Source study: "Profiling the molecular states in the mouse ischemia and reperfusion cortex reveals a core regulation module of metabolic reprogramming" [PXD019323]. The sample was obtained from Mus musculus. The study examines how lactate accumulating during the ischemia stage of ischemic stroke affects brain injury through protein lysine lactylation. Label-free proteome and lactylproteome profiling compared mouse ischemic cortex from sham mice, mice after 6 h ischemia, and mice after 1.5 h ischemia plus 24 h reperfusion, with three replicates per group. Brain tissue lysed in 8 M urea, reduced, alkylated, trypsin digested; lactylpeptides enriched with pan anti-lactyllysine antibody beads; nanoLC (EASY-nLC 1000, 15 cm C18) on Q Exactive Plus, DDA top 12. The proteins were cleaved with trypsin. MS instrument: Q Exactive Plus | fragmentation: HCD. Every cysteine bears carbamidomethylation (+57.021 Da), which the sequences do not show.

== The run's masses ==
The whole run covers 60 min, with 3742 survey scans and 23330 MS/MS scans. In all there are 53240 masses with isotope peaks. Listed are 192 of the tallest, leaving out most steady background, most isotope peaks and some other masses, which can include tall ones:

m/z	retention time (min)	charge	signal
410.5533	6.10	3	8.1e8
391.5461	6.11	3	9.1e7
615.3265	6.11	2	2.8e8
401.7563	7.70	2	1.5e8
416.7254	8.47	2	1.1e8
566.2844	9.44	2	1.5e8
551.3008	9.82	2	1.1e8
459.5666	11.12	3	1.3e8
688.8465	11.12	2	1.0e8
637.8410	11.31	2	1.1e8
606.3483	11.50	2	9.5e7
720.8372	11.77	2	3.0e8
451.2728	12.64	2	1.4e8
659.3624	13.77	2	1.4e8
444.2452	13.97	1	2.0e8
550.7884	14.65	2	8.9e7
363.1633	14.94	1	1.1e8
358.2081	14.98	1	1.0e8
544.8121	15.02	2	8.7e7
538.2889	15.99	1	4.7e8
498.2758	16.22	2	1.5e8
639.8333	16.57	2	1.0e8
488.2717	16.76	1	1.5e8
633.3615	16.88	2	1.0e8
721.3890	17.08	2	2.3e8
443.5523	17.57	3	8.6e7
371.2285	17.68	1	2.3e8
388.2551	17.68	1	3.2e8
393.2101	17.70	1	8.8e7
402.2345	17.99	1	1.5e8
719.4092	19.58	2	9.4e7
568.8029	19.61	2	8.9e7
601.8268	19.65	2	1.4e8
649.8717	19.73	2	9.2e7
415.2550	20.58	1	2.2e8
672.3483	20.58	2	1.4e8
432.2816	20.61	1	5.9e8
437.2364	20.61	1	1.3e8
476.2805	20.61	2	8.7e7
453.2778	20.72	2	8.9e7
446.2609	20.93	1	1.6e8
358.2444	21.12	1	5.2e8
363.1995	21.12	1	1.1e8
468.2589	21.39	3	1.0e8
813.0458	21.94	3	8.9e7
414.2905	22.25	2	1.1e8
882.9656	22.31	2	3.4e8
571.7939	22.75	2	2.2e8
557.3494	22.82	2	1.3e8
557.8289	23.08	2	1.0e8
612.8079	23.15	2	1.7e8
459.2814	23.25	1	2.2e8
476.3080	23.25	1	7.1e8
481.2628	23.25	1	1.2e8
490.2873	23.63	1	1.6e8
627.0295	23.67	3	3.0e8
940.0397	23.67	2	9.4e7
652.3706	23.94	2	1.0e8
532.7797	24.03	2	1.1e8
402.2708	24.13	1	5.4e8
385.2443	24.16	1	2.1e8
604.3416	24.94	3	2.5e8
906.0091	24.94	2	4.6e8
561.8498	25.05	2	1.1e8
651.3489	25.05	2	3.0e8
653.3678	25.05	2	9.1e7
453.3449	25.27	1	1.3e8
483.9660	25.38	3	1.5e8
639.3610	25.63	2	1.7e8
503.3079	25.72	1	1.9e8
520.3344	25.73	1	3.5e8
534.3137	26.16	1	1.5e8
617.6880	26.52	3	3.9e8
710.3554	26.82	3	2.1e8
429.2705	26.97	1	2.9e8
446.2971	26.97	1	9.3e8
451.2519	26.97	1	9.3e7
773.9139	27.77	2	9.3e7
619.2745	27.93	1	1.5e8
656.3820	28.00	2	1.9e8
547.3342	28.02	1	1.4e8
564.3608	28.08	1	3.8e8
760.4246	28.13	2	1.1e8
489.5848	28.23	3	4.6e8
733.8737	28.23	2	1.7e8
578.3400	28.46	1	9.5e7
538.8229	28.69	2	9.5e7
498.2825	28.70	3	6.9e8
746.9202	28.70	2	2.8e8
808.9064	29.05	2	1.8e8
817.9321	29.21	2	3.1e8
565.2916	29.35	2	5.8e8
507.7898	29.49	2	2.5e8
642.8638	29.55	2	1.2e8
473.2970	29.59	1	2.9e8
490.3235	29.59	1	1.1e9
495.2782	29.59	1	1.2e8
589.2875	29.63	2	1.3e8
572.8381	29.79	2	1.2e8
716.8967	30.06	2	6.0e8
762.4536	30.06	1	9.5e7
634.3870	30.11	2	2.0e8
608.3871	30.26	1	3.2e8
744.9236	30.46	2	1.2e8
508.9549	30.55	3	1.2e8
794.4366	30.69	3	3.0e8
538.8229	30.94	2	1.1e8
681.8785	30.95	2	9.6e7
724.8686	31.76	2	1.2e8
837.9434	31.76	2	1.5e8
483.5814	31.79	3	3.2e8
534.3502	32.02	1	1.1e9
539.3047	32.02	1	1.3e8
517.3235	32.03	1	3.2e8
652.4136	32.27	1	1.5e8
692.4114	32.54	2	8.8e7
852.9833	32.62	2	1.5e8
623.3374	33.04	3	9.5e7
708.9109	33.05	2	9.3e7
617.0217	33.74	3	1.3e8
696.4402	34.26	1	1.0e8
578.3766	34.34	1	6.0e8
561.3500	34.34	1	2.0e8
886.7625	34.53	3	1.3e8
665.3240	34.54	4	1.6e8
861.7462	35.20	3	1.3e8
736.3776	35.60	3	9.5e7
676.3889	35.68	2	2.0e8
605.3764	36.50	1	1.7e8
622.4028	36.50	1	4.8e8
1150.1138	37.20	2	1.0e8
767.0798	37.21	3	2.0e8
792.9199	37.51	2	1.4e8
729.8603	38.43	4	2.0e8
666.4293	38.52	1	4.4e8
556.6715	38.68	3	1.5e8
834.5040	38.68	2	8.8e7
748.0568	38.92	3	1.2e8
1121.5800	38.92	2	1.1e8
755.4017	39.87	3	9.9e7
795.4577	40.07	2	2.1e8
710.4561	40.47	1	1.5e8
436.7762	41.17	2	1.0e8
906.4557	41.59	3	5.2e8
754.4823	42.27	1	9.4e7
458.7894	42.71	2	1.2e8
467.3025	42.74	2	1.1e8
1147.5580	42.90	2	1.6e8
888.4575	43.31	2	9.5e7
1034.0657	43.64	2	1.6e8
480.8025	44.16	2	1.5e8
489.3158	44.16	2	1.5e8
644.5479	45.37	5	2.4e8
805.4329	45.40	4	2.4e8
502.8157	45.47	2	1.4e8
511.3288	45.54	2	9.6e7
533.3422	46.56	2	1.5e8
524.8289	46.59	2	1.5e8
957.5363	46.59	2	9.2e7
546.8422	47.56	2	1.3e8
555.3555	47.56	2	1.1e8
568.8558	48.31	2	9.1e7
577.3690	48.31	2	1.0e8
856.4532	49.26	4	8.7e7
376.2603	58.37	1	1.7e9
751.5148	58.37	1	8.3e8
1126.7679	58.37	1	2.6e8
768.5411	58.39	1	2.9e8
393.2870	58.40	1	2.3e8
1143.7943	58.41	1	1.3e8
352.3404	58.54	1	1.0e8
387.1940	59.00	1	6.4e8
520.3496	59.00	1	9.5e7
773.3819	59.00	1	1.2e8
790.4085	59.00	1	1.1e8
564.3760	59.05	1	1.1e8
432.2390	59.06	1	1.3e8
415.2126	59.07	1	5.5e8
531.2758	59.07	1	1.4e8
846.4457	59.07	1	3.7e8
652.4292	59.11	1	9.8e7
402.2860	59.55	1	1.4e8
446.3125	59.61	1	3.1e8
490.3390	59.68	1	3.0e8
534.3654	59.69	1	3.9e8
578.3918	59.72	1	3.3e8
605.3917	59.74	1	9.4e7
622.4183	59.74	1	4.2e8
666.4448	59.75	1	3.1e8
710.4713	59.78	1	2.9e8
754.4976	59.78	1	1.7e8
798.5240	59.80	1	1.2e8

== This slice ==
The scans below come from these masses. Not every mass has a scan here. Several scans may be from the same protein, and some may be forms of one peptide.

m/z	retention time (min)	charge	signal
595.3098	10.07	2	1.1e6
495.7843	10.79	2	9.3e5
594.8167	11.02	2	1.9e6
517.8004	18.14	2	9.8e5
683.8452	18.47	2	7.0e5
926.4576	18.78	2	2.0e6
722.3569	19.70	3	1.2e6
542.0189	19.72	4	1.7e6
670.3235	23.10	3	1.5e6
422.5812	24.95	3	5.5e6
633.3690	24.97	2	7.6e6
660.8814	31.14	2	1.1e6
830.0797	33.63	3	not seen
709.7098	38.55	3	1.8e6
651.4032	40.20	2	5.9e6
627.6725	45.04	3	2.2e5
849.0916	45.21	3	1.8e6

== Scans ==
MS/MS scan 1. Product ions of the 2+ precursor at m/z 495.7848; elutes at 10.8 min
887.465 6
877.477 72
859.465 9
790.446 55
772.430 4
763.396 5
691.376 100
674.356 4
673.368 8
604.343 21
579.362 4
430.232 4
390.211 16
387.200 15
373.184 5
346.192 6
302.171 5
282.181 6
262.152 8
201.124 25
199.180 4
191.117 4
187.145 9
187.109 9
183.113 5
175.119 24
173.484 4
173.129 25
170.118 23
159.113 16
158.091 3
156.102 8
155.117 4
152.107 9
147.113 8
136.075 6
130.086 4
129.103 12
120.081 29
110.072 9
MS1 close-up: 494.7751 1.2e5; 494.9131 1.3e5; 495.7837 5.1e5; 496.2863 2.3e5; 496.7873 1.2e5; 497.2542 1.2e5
Best candidate: LSVSK[hydroxyisobutyryl]QSR [90%]
Fragment assignments: y(1)-NH3 = 158.091, int SV-CO = 159.113, a(2) = 173.129, y(1) = 175.119, b(2)-H2O = 183.113, int SV = 187.109, b(2) = 201.124, y(2) = 262.152, b(3)-H2O = 282.181, int SK[hydroxyisobutyryl] = 302.171, y(5)++ = 346.192, y(3)-NH3 = 373.184, y(3) = 390.211, int SK[hydroxyisobutyryl]Q = 430.232, y(4) = 604.343, y(5)-H2O = 673.368, y(5)-NH3 = 674.356, y(5) = 691.376, y(6)-H2O = 772.430, y(6) = 790.446, y(7)-H2O = 859.465, y(7) = 877.477

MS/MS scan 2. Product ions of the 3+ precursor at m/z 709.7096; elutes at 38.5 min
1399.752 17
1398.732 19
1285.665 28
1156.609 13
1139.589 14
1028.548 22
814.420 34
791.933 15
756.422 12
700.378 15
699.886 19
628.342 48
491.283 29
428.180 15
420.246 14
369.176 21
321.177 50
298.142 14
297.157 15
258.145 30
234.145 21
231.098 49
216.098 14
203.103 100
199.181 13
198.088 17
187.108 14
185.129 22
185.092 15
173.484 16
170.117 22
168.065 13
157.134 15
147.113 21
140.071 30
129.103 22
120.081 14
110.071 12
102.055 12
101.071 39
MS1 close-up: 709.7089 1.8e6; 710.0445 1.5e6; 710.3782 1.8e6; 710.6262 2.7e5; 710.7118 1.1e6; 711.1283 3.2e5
Best candidate: TEQSVALLEQK[hydroxyisobutyryl]WHAVSSK [90%]
Fragment assignments: Q immonium = 101.071, E immonium = 102.055, H immonium = 110.071, y(1)-H2O = 129.103, y(1) = 147.113, int AL-CO = 157.134, int AL = 185.129, int SV = 187.108, int QS-H2O = 198.088, a(2) = 203.103, int QS = 216.098, b(2) = 231.098, y(2) = 234.145, int SVA = 258.145, y(3) = 321.177, y(4) = 420.246, b(4)-H2O = 428.180, y(5) = 491.283, y(6) = 628.342, y(12)++ = 756.422, y(13)++ = 791.933, y(7) = 814.420, y(8) = 1028.548, y(9)-NH3 = 1139.589, y(9) = 1156.609, y(10) = 1285.665, y(11) = 1398.732

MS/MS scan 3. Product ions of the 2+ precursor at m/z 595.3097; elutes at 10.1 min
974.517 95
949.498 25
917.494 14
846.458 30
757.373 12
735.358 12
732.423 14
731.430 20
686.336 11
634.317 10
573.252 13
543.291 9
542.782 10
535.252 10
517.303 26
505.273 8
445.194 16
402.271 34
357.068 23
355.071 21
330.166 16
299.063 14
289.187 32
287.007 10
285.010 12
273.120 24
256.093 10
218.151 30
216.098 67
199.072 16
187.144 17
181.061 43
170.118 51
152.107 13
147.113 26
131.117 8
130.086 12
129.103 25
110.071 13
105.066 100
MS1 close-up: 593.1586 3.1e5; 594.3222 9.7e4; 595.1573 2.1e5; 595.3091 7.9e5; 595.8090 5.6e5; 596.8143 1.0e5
Best candidate: SQGADK[hydroxyisobutyryl]DLAAK [90%]
Fragment assignments: y(1)-H2O = 129.103, y(1)-NH3 = 130.086, y(1) = 147.113, b(2)-NH3 = 199.072, b(2) = 216.098, y(2) = 218.151, b(3)-NH3 = 256.093, b(3) = 273.120, y(3) = 289.187, int DK[hydroxyisobutyryl] = 330.166, y(4) = 402.271, int DK[hydroxyisobutyryl]D = 445.194, y(5) = 517.303, y(10)-H2O++ = 542.782, y(6) = 731.430, y(7) = 846.458, y(8) = 917.494, y(9) = 974.517

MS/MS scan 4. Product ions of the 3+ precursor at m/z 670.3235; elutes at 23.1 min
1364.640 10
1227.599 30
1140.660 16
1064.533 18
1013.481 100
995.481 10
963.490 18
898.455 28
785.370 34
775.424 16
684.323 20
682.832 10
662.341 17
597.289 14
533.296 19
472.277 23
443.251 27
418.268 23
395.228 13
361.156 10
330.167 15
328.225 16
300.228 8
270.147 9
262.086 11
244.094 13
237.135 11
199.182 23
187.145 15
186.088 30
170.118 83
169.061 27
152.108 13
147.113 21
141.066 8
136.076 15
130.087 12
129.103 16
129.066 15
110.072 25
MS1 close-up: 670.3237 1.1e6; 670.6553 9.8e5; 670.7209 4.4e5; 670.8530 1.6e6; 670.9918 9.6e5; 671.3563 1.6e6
Best candidate: GQTCVVHYTGMLEDGK[hydroxyisobutyryl]K [85%]
Fragment assignments: H immonium = 110.072, y(1)-H2O = 129.103, y(1)-NH3 = 130.087, Y immonium = 136.076, y(1) = 147.113, b(2)-NH3 = 169.061, b(2) = 186.088, int TCV = 361.156, y(3) = 418.268, y(4) = 533.296, y(5) = 662.341, y(11)++ = 682.832, y(6) = 775.424, y(8) = 963.490, y(9) = 1064.533, y(10) = 1227.599

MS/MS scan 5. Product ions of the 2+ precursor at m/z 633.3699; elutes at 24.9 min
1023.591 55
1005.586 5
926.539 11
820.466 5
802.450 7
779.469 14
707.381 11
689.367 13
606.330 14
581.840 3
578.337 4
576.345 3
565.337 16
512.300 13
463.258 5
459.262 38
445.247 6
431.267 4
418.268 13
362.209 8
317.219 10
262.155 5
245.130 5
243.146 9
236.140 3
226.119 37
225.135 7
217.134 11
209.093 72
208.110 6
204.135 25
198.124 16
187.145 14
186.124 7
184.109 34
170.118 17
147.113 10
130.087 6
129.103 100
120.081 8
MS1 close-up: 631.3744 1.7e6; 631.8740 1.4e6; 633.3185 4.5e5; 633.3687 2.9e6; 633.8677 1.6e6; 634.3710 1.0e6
Best candidate: NKPFK[hydroxyisobutyryl]FTLGK [90%]
Fragment assignments: F immonium = 120.081, y(1)-H2O = 129.103, y(1)-NH3 = 130.087, y(1) = 147.113, y(2)-H2O = 186.124, y(2) = 204.135, b(2)-H2O = 225.135, b(2)-NH3 = 226.119, b(2) = 243.146, y(3) = 317.219, int FTL = 362.209, y(4) = 418.268, int K[hydroxyisobutyryl]FT-H2O = 445.247, int PFK[hydroxyisobutyryl] = 459.262, int K[hydroxyisobutyryl]FT = 463.258, y(8)++ = 512.300, y(5) = 565.337, y(9)++ = 576.345, int PFK[hydroxyisobutyryl]F = 606.330, int PFK[hydroxyisobutyryl]FT = 707.381, y(6) = 779.469, int PFK[hydroxyisobutyryl]FTL = 820.466, y(7) = 926.539, y(8)-H2O = 1005.586, y(8) = 1023.591

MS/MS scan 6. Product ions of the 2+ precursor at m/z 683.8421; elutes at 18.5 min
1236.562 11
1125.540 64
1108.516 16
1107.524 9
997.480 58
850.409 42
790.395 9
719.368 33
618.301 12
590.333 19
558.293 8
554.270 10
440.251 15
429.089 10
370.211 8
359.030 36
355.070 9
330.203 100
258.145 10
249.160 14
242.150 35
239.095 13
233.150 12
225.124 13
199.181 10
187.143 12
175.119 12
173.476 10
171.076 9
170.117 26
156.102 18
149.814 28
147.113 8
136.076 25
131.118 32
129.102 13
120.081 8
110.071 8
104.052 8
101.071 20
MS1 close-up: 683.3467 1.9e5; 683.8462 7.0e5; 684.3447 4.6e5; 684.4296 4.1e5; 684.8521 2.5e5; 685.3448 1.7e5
Best candidate: LQQFMENK[hydroxyisobutyryl]SR [90%]
Fragment assignments: Q immonium = 101.071, M immonium = 104.052, F immonium = 120.081, y(1) = 175.119, b(2)-NH3 = 225.124, b(2) = 242.150, b(3) = 370.211, y(8)-H2O++ = 554.270, y(4) = 590.333, y(9)-H2O++ = 618.301, y(5) = 719.368, y(6) = 850.409, y(7) = 997.480, y(8)-H2O = 1107.524, y(8)-NH3 = 1108.516, y(8) = 1125.540, y(9)-NH3 = 1236.562

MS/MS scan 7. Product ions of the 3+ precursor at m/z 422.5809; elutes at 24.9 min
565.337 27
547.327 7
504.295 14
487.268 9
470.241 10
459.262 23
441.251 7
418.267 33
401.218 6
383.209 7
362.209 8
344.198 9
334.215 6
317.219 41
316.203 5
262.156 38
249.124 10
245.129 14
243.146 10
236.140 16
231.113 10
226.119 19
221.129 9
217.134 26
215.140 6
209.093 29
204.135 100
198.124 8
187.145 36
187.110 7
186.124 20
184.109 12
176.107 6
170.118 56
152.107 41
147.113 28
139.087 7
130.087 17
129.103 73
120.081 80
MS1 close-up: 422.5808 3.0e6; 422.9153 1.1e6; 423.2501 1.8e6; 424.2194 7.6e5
The same neutral mass as scan 5, in a different charge state and at about the same time. Shared peaks include that scan's b(2), y(1), y(2), y(3), y(4) and y(5).
Best candidate: NKPFK[hydroxyisobutyryl]FTLGK [90%]
Fragment assignments: F immonium = 120.081, y(1)-H2O = 129.103, y(1)-NH3 = 130.087, y(1) = 147.113, y(2)-H2O = 186.124, y(2)-NH3 = 187.110, int TL-CO = 187.145, y(2) = 204.135, int TL = 215.140, int PF-CO = 217.134, int FT-CO = 221.129, b(2)-NH3 = 226.119, int FT-H2O = 231.113, b(2) = 243.146, int PF = 245.129, int FT = 249.124, y(3) = 317.219, int FK[hydroxyisobutyryl]-CO = 334.215, int FK[hydroxyisobutyryl] = 362.209, y(4) = 418.267, int PFK[hydroxyisobutyryl] = 459.262, b(4)-NH3 = 470.241, b(4) = 487.268, y(5)-H2O = 547.327, y(5) = 565.337

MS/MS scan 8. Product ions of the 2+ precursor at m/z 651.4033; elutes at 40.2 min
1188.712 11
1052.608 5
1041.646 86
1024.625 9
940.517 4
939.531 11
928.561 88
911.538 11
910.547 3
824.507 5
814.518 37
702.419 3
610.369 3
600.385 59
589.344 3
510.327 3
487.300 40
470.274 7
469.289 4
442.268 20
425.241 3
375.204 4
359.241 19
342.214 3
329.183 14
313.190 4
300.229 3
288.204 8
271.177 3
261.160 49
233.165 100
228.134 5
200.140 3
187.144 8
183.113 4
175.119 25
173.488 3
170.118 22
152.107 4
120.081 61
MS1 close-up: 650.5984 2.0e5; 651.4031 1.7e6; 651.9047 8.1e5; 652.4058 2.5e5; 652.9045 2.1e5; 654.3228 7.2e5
Best candidate: LFLNK[hydroxyisobutyryl]IQALR [90%]
Fragment assignments: F immonium = 120.081, y(1) = 175.119, int LN-CO = 200.140, int LN = 228.134, a(2) = 233.165, b(2) = 261.160, y(2)-NH3 = 271.177, y(2) = 288.204, int IQA = 313.190, int NK[hydroxyisobutyryl] = 329.183, y(3)-NH3 = 342.214, y(3) = 359.241, int FLN = 375.204, int LNK[hydroxyisobutyryl] = 442.268, y(4)-H2O = 469.289, b(4)-H2O = 470.274, y(4) = 487.300, y(5) = 600.385, b(5) = 702.419, y(6) = 814.518, y(7)-NH3 = 911.538, y(7) = 928.561, y(8)-NH3 = 1024.625, y(8) = 1041.646, y(9) = 1188.712

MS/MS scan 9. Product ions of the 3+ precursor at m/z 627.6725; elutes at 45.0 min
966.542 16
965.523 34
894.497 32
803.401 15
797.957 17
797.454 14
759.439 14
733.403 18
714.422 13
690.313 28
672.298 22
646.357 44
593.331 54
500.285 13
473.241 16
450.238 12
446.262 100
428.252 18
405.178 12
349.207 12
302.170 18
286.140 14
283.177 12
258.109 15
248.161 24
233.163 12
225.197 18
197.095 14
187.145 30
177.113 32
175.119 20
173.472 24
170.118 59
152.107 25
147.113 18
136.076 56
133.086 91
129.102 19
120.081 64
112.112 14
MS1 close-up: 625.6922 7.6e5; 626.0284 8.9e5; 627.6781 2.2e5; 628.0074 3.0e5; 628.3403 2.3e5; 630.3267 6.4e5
Best candidate: QEFIDGILASK[hydroxyisobutyryl]FPTTK [90%]
Fragment assignments: F immonium = 120.081, y(1)-H2O = 129.102, y(1) = 147.113, y(2) = 248.161, b(2) = 258.109, int IDG = 286.140, int SK[hydroxyisobutyryl] = 302.170, y(3) = 349.207, b(3) = 405.178, y(4)-H2O = 428.252, y(4) = 446.262, y(5) = 593.331, b(6)-H2O = 672.298, b(6) = 690.313, b(7) = 803.401, y(7) = 894.497, y(8) = 965.523

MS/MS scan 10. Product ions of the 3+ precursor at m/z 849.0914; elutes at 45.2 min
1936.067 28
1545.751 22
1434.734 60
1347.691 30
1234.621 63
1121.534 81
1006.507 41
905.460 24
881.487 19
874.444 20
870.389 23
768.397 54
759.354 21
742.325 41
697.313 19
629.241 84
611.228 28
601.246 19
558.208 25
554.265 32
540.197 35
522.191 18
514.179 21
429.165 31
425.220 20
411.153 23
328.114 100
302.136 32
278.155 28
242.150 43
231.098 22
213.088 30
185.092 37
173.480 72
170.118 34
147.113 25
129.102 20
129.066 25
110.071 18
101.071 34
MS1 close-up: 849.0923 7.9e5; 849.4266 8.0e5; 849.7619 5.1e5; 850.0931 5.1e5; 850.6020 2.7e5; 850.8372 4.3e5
Best candidate: GALPDDTEALQSLIDTHK[hydroxyisobutyryl]EFMK [90%]
Fragment assignments: a(2) = 101.071, H immonium = 110.071, b(2) = 129.066, y(1)-H2O = 129.102, y(1) = 147.113, int PD-CO = 185.092, int PD = 213.088, int TE = 231.098, b(3) = 242.150, y(2) = 278.155, int TEA = 302.136, int PDD = 328.114, y(3) = 425.220, int PDDT = 429.165, y(4) = 554.265, int PDDTE = 558.208, int PDDTEA = 629.241, y(5) = 768.397, b(9) = 870.389, y(6) = 905.460, y(7) = 1006.507, y(8) = 1121.534, y(9) = 1234.621, y(10) = 1347.691, y(11) = 1434.734, y(12)-NH3 = 1545.751

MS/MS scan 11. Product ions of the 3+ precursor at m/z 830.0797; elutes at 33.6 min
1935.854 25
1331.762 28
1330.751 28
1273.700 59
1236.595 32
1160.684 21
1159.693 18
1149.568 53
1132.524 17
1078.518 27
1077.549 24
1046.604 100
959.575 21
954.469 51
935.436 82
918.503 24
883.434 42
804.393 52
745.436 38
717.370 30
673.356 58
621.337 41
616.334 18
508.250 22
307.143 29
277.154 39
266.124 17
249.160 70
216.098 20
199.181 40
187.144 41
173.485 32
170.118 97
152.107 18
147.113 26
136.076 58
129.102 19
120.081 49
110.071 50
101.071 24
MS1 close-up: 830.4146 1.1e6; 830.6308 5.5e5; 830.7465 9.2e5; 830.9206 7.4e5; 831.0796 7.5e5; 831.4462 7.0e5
Best candidate: HQLEIFDALGSQACSNK[hydroxyisobutyryl]NLEK [40%]
Fragment assignments: Q immonium = 101.071, H immonium = 110.071, F immonium = 120.081, y(1)-H2O = 129.102, y(1) = 147.113, b(2) = 266.124, b(4) = 508.250, b(5) = 621.337, b(7) = 883.434, y(7) = 918.503, b(8) = 954.469, y(8) = 1078.518, y(9)-NH3 = 1132.524, y(9) = 1149.568

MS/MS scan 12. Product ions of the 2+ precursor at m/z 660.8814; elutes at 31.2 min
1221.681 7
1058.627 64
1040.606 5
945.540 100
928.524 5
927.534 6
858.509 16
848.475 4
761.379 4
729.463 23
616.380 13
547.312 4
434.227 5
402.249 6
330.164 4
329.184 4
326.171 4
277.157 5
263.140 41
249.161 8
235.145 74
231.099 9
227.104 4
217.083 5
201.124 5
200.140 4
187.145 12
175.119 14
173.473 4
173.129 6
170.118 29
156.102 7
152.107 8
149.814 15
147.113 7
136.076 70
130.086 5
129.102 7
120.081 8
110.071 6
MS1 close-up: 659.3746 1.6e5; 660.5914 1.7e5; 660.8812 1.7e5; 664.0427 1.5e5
Best candidate: VYISELK[hydroxyisobutyryl]NIR [90%]
Fragment assignments: Y immonium = 136.076, int IS-CO = 173.129, y(1) = 175.119, int IS = 201.124, int SE = 217.083, a(2) = 235.145, int YI-CO = 249.161, b(2) = 263.140, int YI = 277.157, int K[hydroxyisobutyryl]N = 329.184, y(3) = 402.249, y(4) = 616.380, y(5) = 729.463, y(6) = 858.509, y(7)-H2O = 927.534, y(7)-NH3 = 928.524, y(7) = 945.540, y(8)-H2O = 1040.606, y(8) = 1058.627, y(9) = 1221.681

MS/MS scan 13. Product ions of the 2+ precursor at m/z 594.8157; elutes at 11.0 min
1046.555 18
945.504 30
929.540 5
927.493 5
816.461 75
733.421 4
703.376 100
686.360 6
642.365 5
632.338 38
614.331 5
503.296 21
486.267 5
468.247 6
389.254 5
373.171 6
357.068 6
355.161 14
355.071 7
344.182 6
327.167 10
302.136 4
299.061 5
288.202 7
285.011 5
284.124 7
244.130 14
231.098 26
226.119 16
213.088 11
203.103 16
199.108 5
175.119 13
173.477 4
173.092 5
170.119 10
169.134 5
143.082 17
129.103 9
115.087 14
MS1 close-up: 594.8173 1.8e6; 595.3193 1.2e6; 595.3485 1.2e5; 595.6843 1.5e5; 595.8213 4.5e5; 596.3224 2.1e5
Best candidate: AATELAENK[hydroxyisobutyryl]R [90%]
Fragment assignments: a(2) = 115.087, b(2) = 143.082, int AT = 173.092, y(1) = 175.119, int TE-CO = 203.103, int TE-H2O = 213.088, b(3)-H2O = 226.119, int TE = 231.098, b(3) = 244.130, int ATE-H2O = 284.124, int ATE = 302.136, int TEL = 344.182, b(4)-H2O = 355.161, b(4) = 373.171, y(2) = 389.254, b(5)-H2O = 468.247, y(3)-NH3 = 486.267, y(3) = 503.296, y(4)-H2O = 614.331, y(4) = 632.338, y(5) = 703.376, y(6) = 816.461, y(7)-H2O = 927.493, y(7) = 945.504, y(8) = 1046.555

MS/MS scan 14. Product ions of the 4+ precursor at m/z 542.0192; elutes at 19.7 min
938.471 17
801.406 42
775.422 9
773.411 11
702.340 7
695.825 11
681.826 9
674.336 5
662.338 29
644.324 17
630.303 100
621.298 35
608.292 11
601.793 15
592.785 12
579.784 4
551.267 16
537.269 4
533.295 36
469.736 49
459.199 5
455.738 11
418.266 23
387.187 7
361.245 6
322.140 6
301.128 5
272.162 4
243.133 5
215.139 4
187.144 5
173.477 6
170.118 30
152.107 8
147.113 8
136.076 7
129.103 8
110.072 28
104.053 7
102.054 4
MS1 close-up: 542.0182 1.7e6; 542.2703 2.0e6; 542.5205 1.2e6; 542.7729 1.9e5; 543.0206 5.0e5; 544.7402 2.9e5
Against scan 4, the neutral mass is about 156.10 Da heavier. Recurring here: scan 4's y(1), y(3), y(4), y(5) and y(6).
Best candidate: RGQTCVVHYTGMLEDGK[hydroxyisobutyryl]K [85%]
Fragment assignments: E immonium = 102.054, M immonium = 104.053, H immonium = 110.072, y(1)-H2O = 129.103, Y immonium = 136.076, y(1) = 147.113, int LE-CO = 215.139, int LE = 243.133, int GK[hydroxyisobutyryl] = 272.162, int HY = 301.128, int YTG = 322.140, y(2) = 361.245, int DGK[hydroxyisobutyryl] = 387.187, y(3) = 418.266, int HYTG = 459.199, b(8)++ = 469.736, y(4) = 533.295, b(9)++ = 551.267, b(10)-H2O++ = 592.785, b(10)++ = 601.793, b(11)-H2O++ = 621.298, b(11)++ = 630.303, y(5)-H2O = 644.324, y(5) = 662.338, b(12)++ = 695.825, b(6) = 702.340, a(7) = 773.411, y(6) = 775.422, b(7) = 801.406, b(8) = 938.471

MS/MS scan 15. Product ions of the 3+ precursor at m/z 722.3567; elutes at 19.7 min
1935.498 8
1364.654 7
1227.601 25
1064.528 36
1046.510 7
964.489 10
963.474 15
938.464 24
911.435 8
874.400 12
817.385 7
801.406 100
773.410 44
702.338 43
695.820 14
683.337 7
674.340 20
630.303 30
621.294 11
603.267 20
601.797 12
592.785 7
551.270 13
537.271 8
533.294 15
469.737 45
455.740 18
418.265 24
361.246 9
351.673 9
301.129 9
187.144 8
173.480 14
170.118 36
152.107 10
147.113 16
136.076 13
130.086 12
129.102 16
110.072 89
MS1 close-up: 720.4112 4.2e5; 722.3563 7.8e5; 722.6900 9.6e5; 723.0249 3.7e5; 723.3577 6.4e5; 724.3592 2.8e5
The same neutral mass as scan 14, at another charge and at about the same time. Shared peaks include that scan's b(9)++, b(10)++, b(11)++, b(12)++, y(1), y(2), y(3) and y(4).
Best candidate: RGQTCVVHYTGMLEDGK[hydroxyisobutyryl]K [90%]
Fragment assignments: H immonium = 110.072, y(1)-H2O = 129.102, y(1)-NH3 = 130.086, Y immonium = 136.076, y(1) = 147.113, int HY = 301.129, b(6)++ = 351.673, y(2) = 361.246, y(3) = 418.265, b(8)++ = 469.737, y(4) = 533.294, b(9)++ = 551.270, b(10)-H2O++ = 592.785, b(10)++ = 601.797, b(5) = 603.267, b(11)-H2O++ = 621.294, b(11)++ = 630.303, a(6) = 674.340, b(12)++ = 695.820, b(6) = 702.338, a(7) = 773.410, b(7) = 801.406, b(15)++ = 874.400, b(8) = 938.464, y(8) = 963.474, y(9)-H2O = 1046.510, y(9) = 1064.528, y(10) = 1227.601, y(11) = 1364.654

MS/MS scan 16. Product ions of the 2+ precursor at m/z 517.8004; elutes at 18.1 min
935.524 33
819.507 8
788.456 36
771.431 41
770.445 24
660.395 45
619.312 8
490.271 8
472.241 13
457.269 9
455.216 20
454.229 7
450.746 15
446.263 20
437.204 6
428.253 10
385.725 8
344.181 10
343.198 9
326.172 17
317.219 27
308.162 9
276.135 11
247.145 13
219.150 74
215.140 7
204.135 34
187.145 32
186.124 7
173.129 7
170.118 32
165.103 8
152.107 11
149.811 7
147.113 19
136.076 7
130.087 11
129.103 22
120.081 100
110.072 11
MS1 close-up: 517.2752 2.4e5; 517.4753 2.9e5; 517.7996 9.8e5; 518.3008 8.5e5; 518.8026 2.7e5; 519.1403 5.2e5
Best candidate: VFQK[hydroxyisobutyryl]ELGK [90%]
Fragment assignments: F immonium = 120.081, y(1)-H2O = 129.103, y(1)-NH3 = 130.087, y(1) = 147.113, y(2)-H2O = 186.124, y(2) = 204.135, a(2) = 219.150, b(2) = 247.145, int FQ = 276.135, y(3) = 317.219, int K[hydroxyisobutyryl]E-H2O = 326.172, int QK[hydroxyisobutyryl] = 343.198, int K[hydroxyisobutyryl]E = 344.181, y(6)-H2O++ = 385.725, y(4)-H2O = 428.253, y(4) = 446.263, int QK[hydroxyisobutyryl]E-H2O = 454.229, int K[hydroxyisobutyryl]EL = 457.269, int QK[hydroxyisobutyryl]E = 472.241, int FQK[hydroxyisobutyryl] = 490.271, int FQK[hydroxyisobutyryl]E = 619.312, y(5) = 660.395, y(6)-H2O = 770.445, y(6)-NH3 = 771.431, y(6) = 788.456, y(7) = 935.524

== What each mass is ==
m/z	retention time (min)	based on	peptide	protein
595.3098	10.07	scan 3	SQGADK[hydroxyisobutyryl]DLAAK	Macf1
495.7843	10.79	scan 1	LSVSK[hydroxyisobutyryl]QSR	Macf1
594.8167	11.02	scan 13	AATELAENK[hydroxyisobutyryl]R	Macf1
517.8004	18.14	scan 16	VFQK[hydroxyisobutyryl]ELGK	Macf1 (or a close relative)
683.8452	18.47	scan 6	LQQFMENK[hydroxyisobutyryl]SR	Macf1
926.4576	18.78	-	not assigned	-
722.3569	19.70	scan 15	RGQTCVVHYTGMLEDGK[hydroxyisobutyryl]K	Fkbp1a
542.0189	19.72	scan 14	RGQTCVVHYTGMLEDGK[hydroxyisobutyryl]K	Fkbp1a
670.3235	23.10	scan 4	GQTCVVHYTGMLEDGK[hydroxyisobutyryl]K	Fkbp1a
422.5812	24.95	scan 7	NKPFK[hydroxyisobutyryl]FTLGK	Fkbp1a
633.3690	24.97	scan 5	NKPFK[hydroxyisobutyryl]FTLGK	Fkbp1a
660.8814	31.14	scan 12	VYISELK[hydroxyisobutyryl]NIR	Macf1
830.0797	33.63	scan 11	HQLEIFDALGSQACSNK[hydroxyisobutyryl]NLEK (only a guess)	Macf1, if the peptide is right
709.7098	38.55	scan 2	TEQSVALLEQK[hydroxyisobutyryl]WHAVSSK	Macf1
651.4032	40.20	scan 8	LFLNK[hydroxyisobutyryl]IQALR	Macf1
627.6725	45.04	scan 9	QEFIDGILASK[hydroxyisobutyryl]FPTTK	Macf1
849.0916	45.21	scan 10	GALPDDTEALQSLIDTHK[hydroxyisobutyryl]EFMK	Macf1

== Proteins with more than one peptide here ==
- Scans 1, 2, 3, 6, 8, 9, 10, 12, 13 and 16: 10 peptides of Microtubule-actin cross-linking factor 1, isoforms 1/2/3/4 (Macf1, Q9QXZ0). These scans cover residues 1048-1057, 3702-3711, 4195-4204, 5128-5137, 5918-5928, 6368-6385, 6662-6669, 6712-6719, 6752-6773 and 7024-7039 of its 7354 residues. 1 of the peptides could also come from a close relative. Scan 11 may belong here too.
- Scans 4, 5, 7, 14 and 15: 3 peptides of Peptidyl-prolyl cis-trans isomerase FKBP1A (Fkbp1a, P26883). These scans cover residues 19-36 and 44-53 of its 108 residues.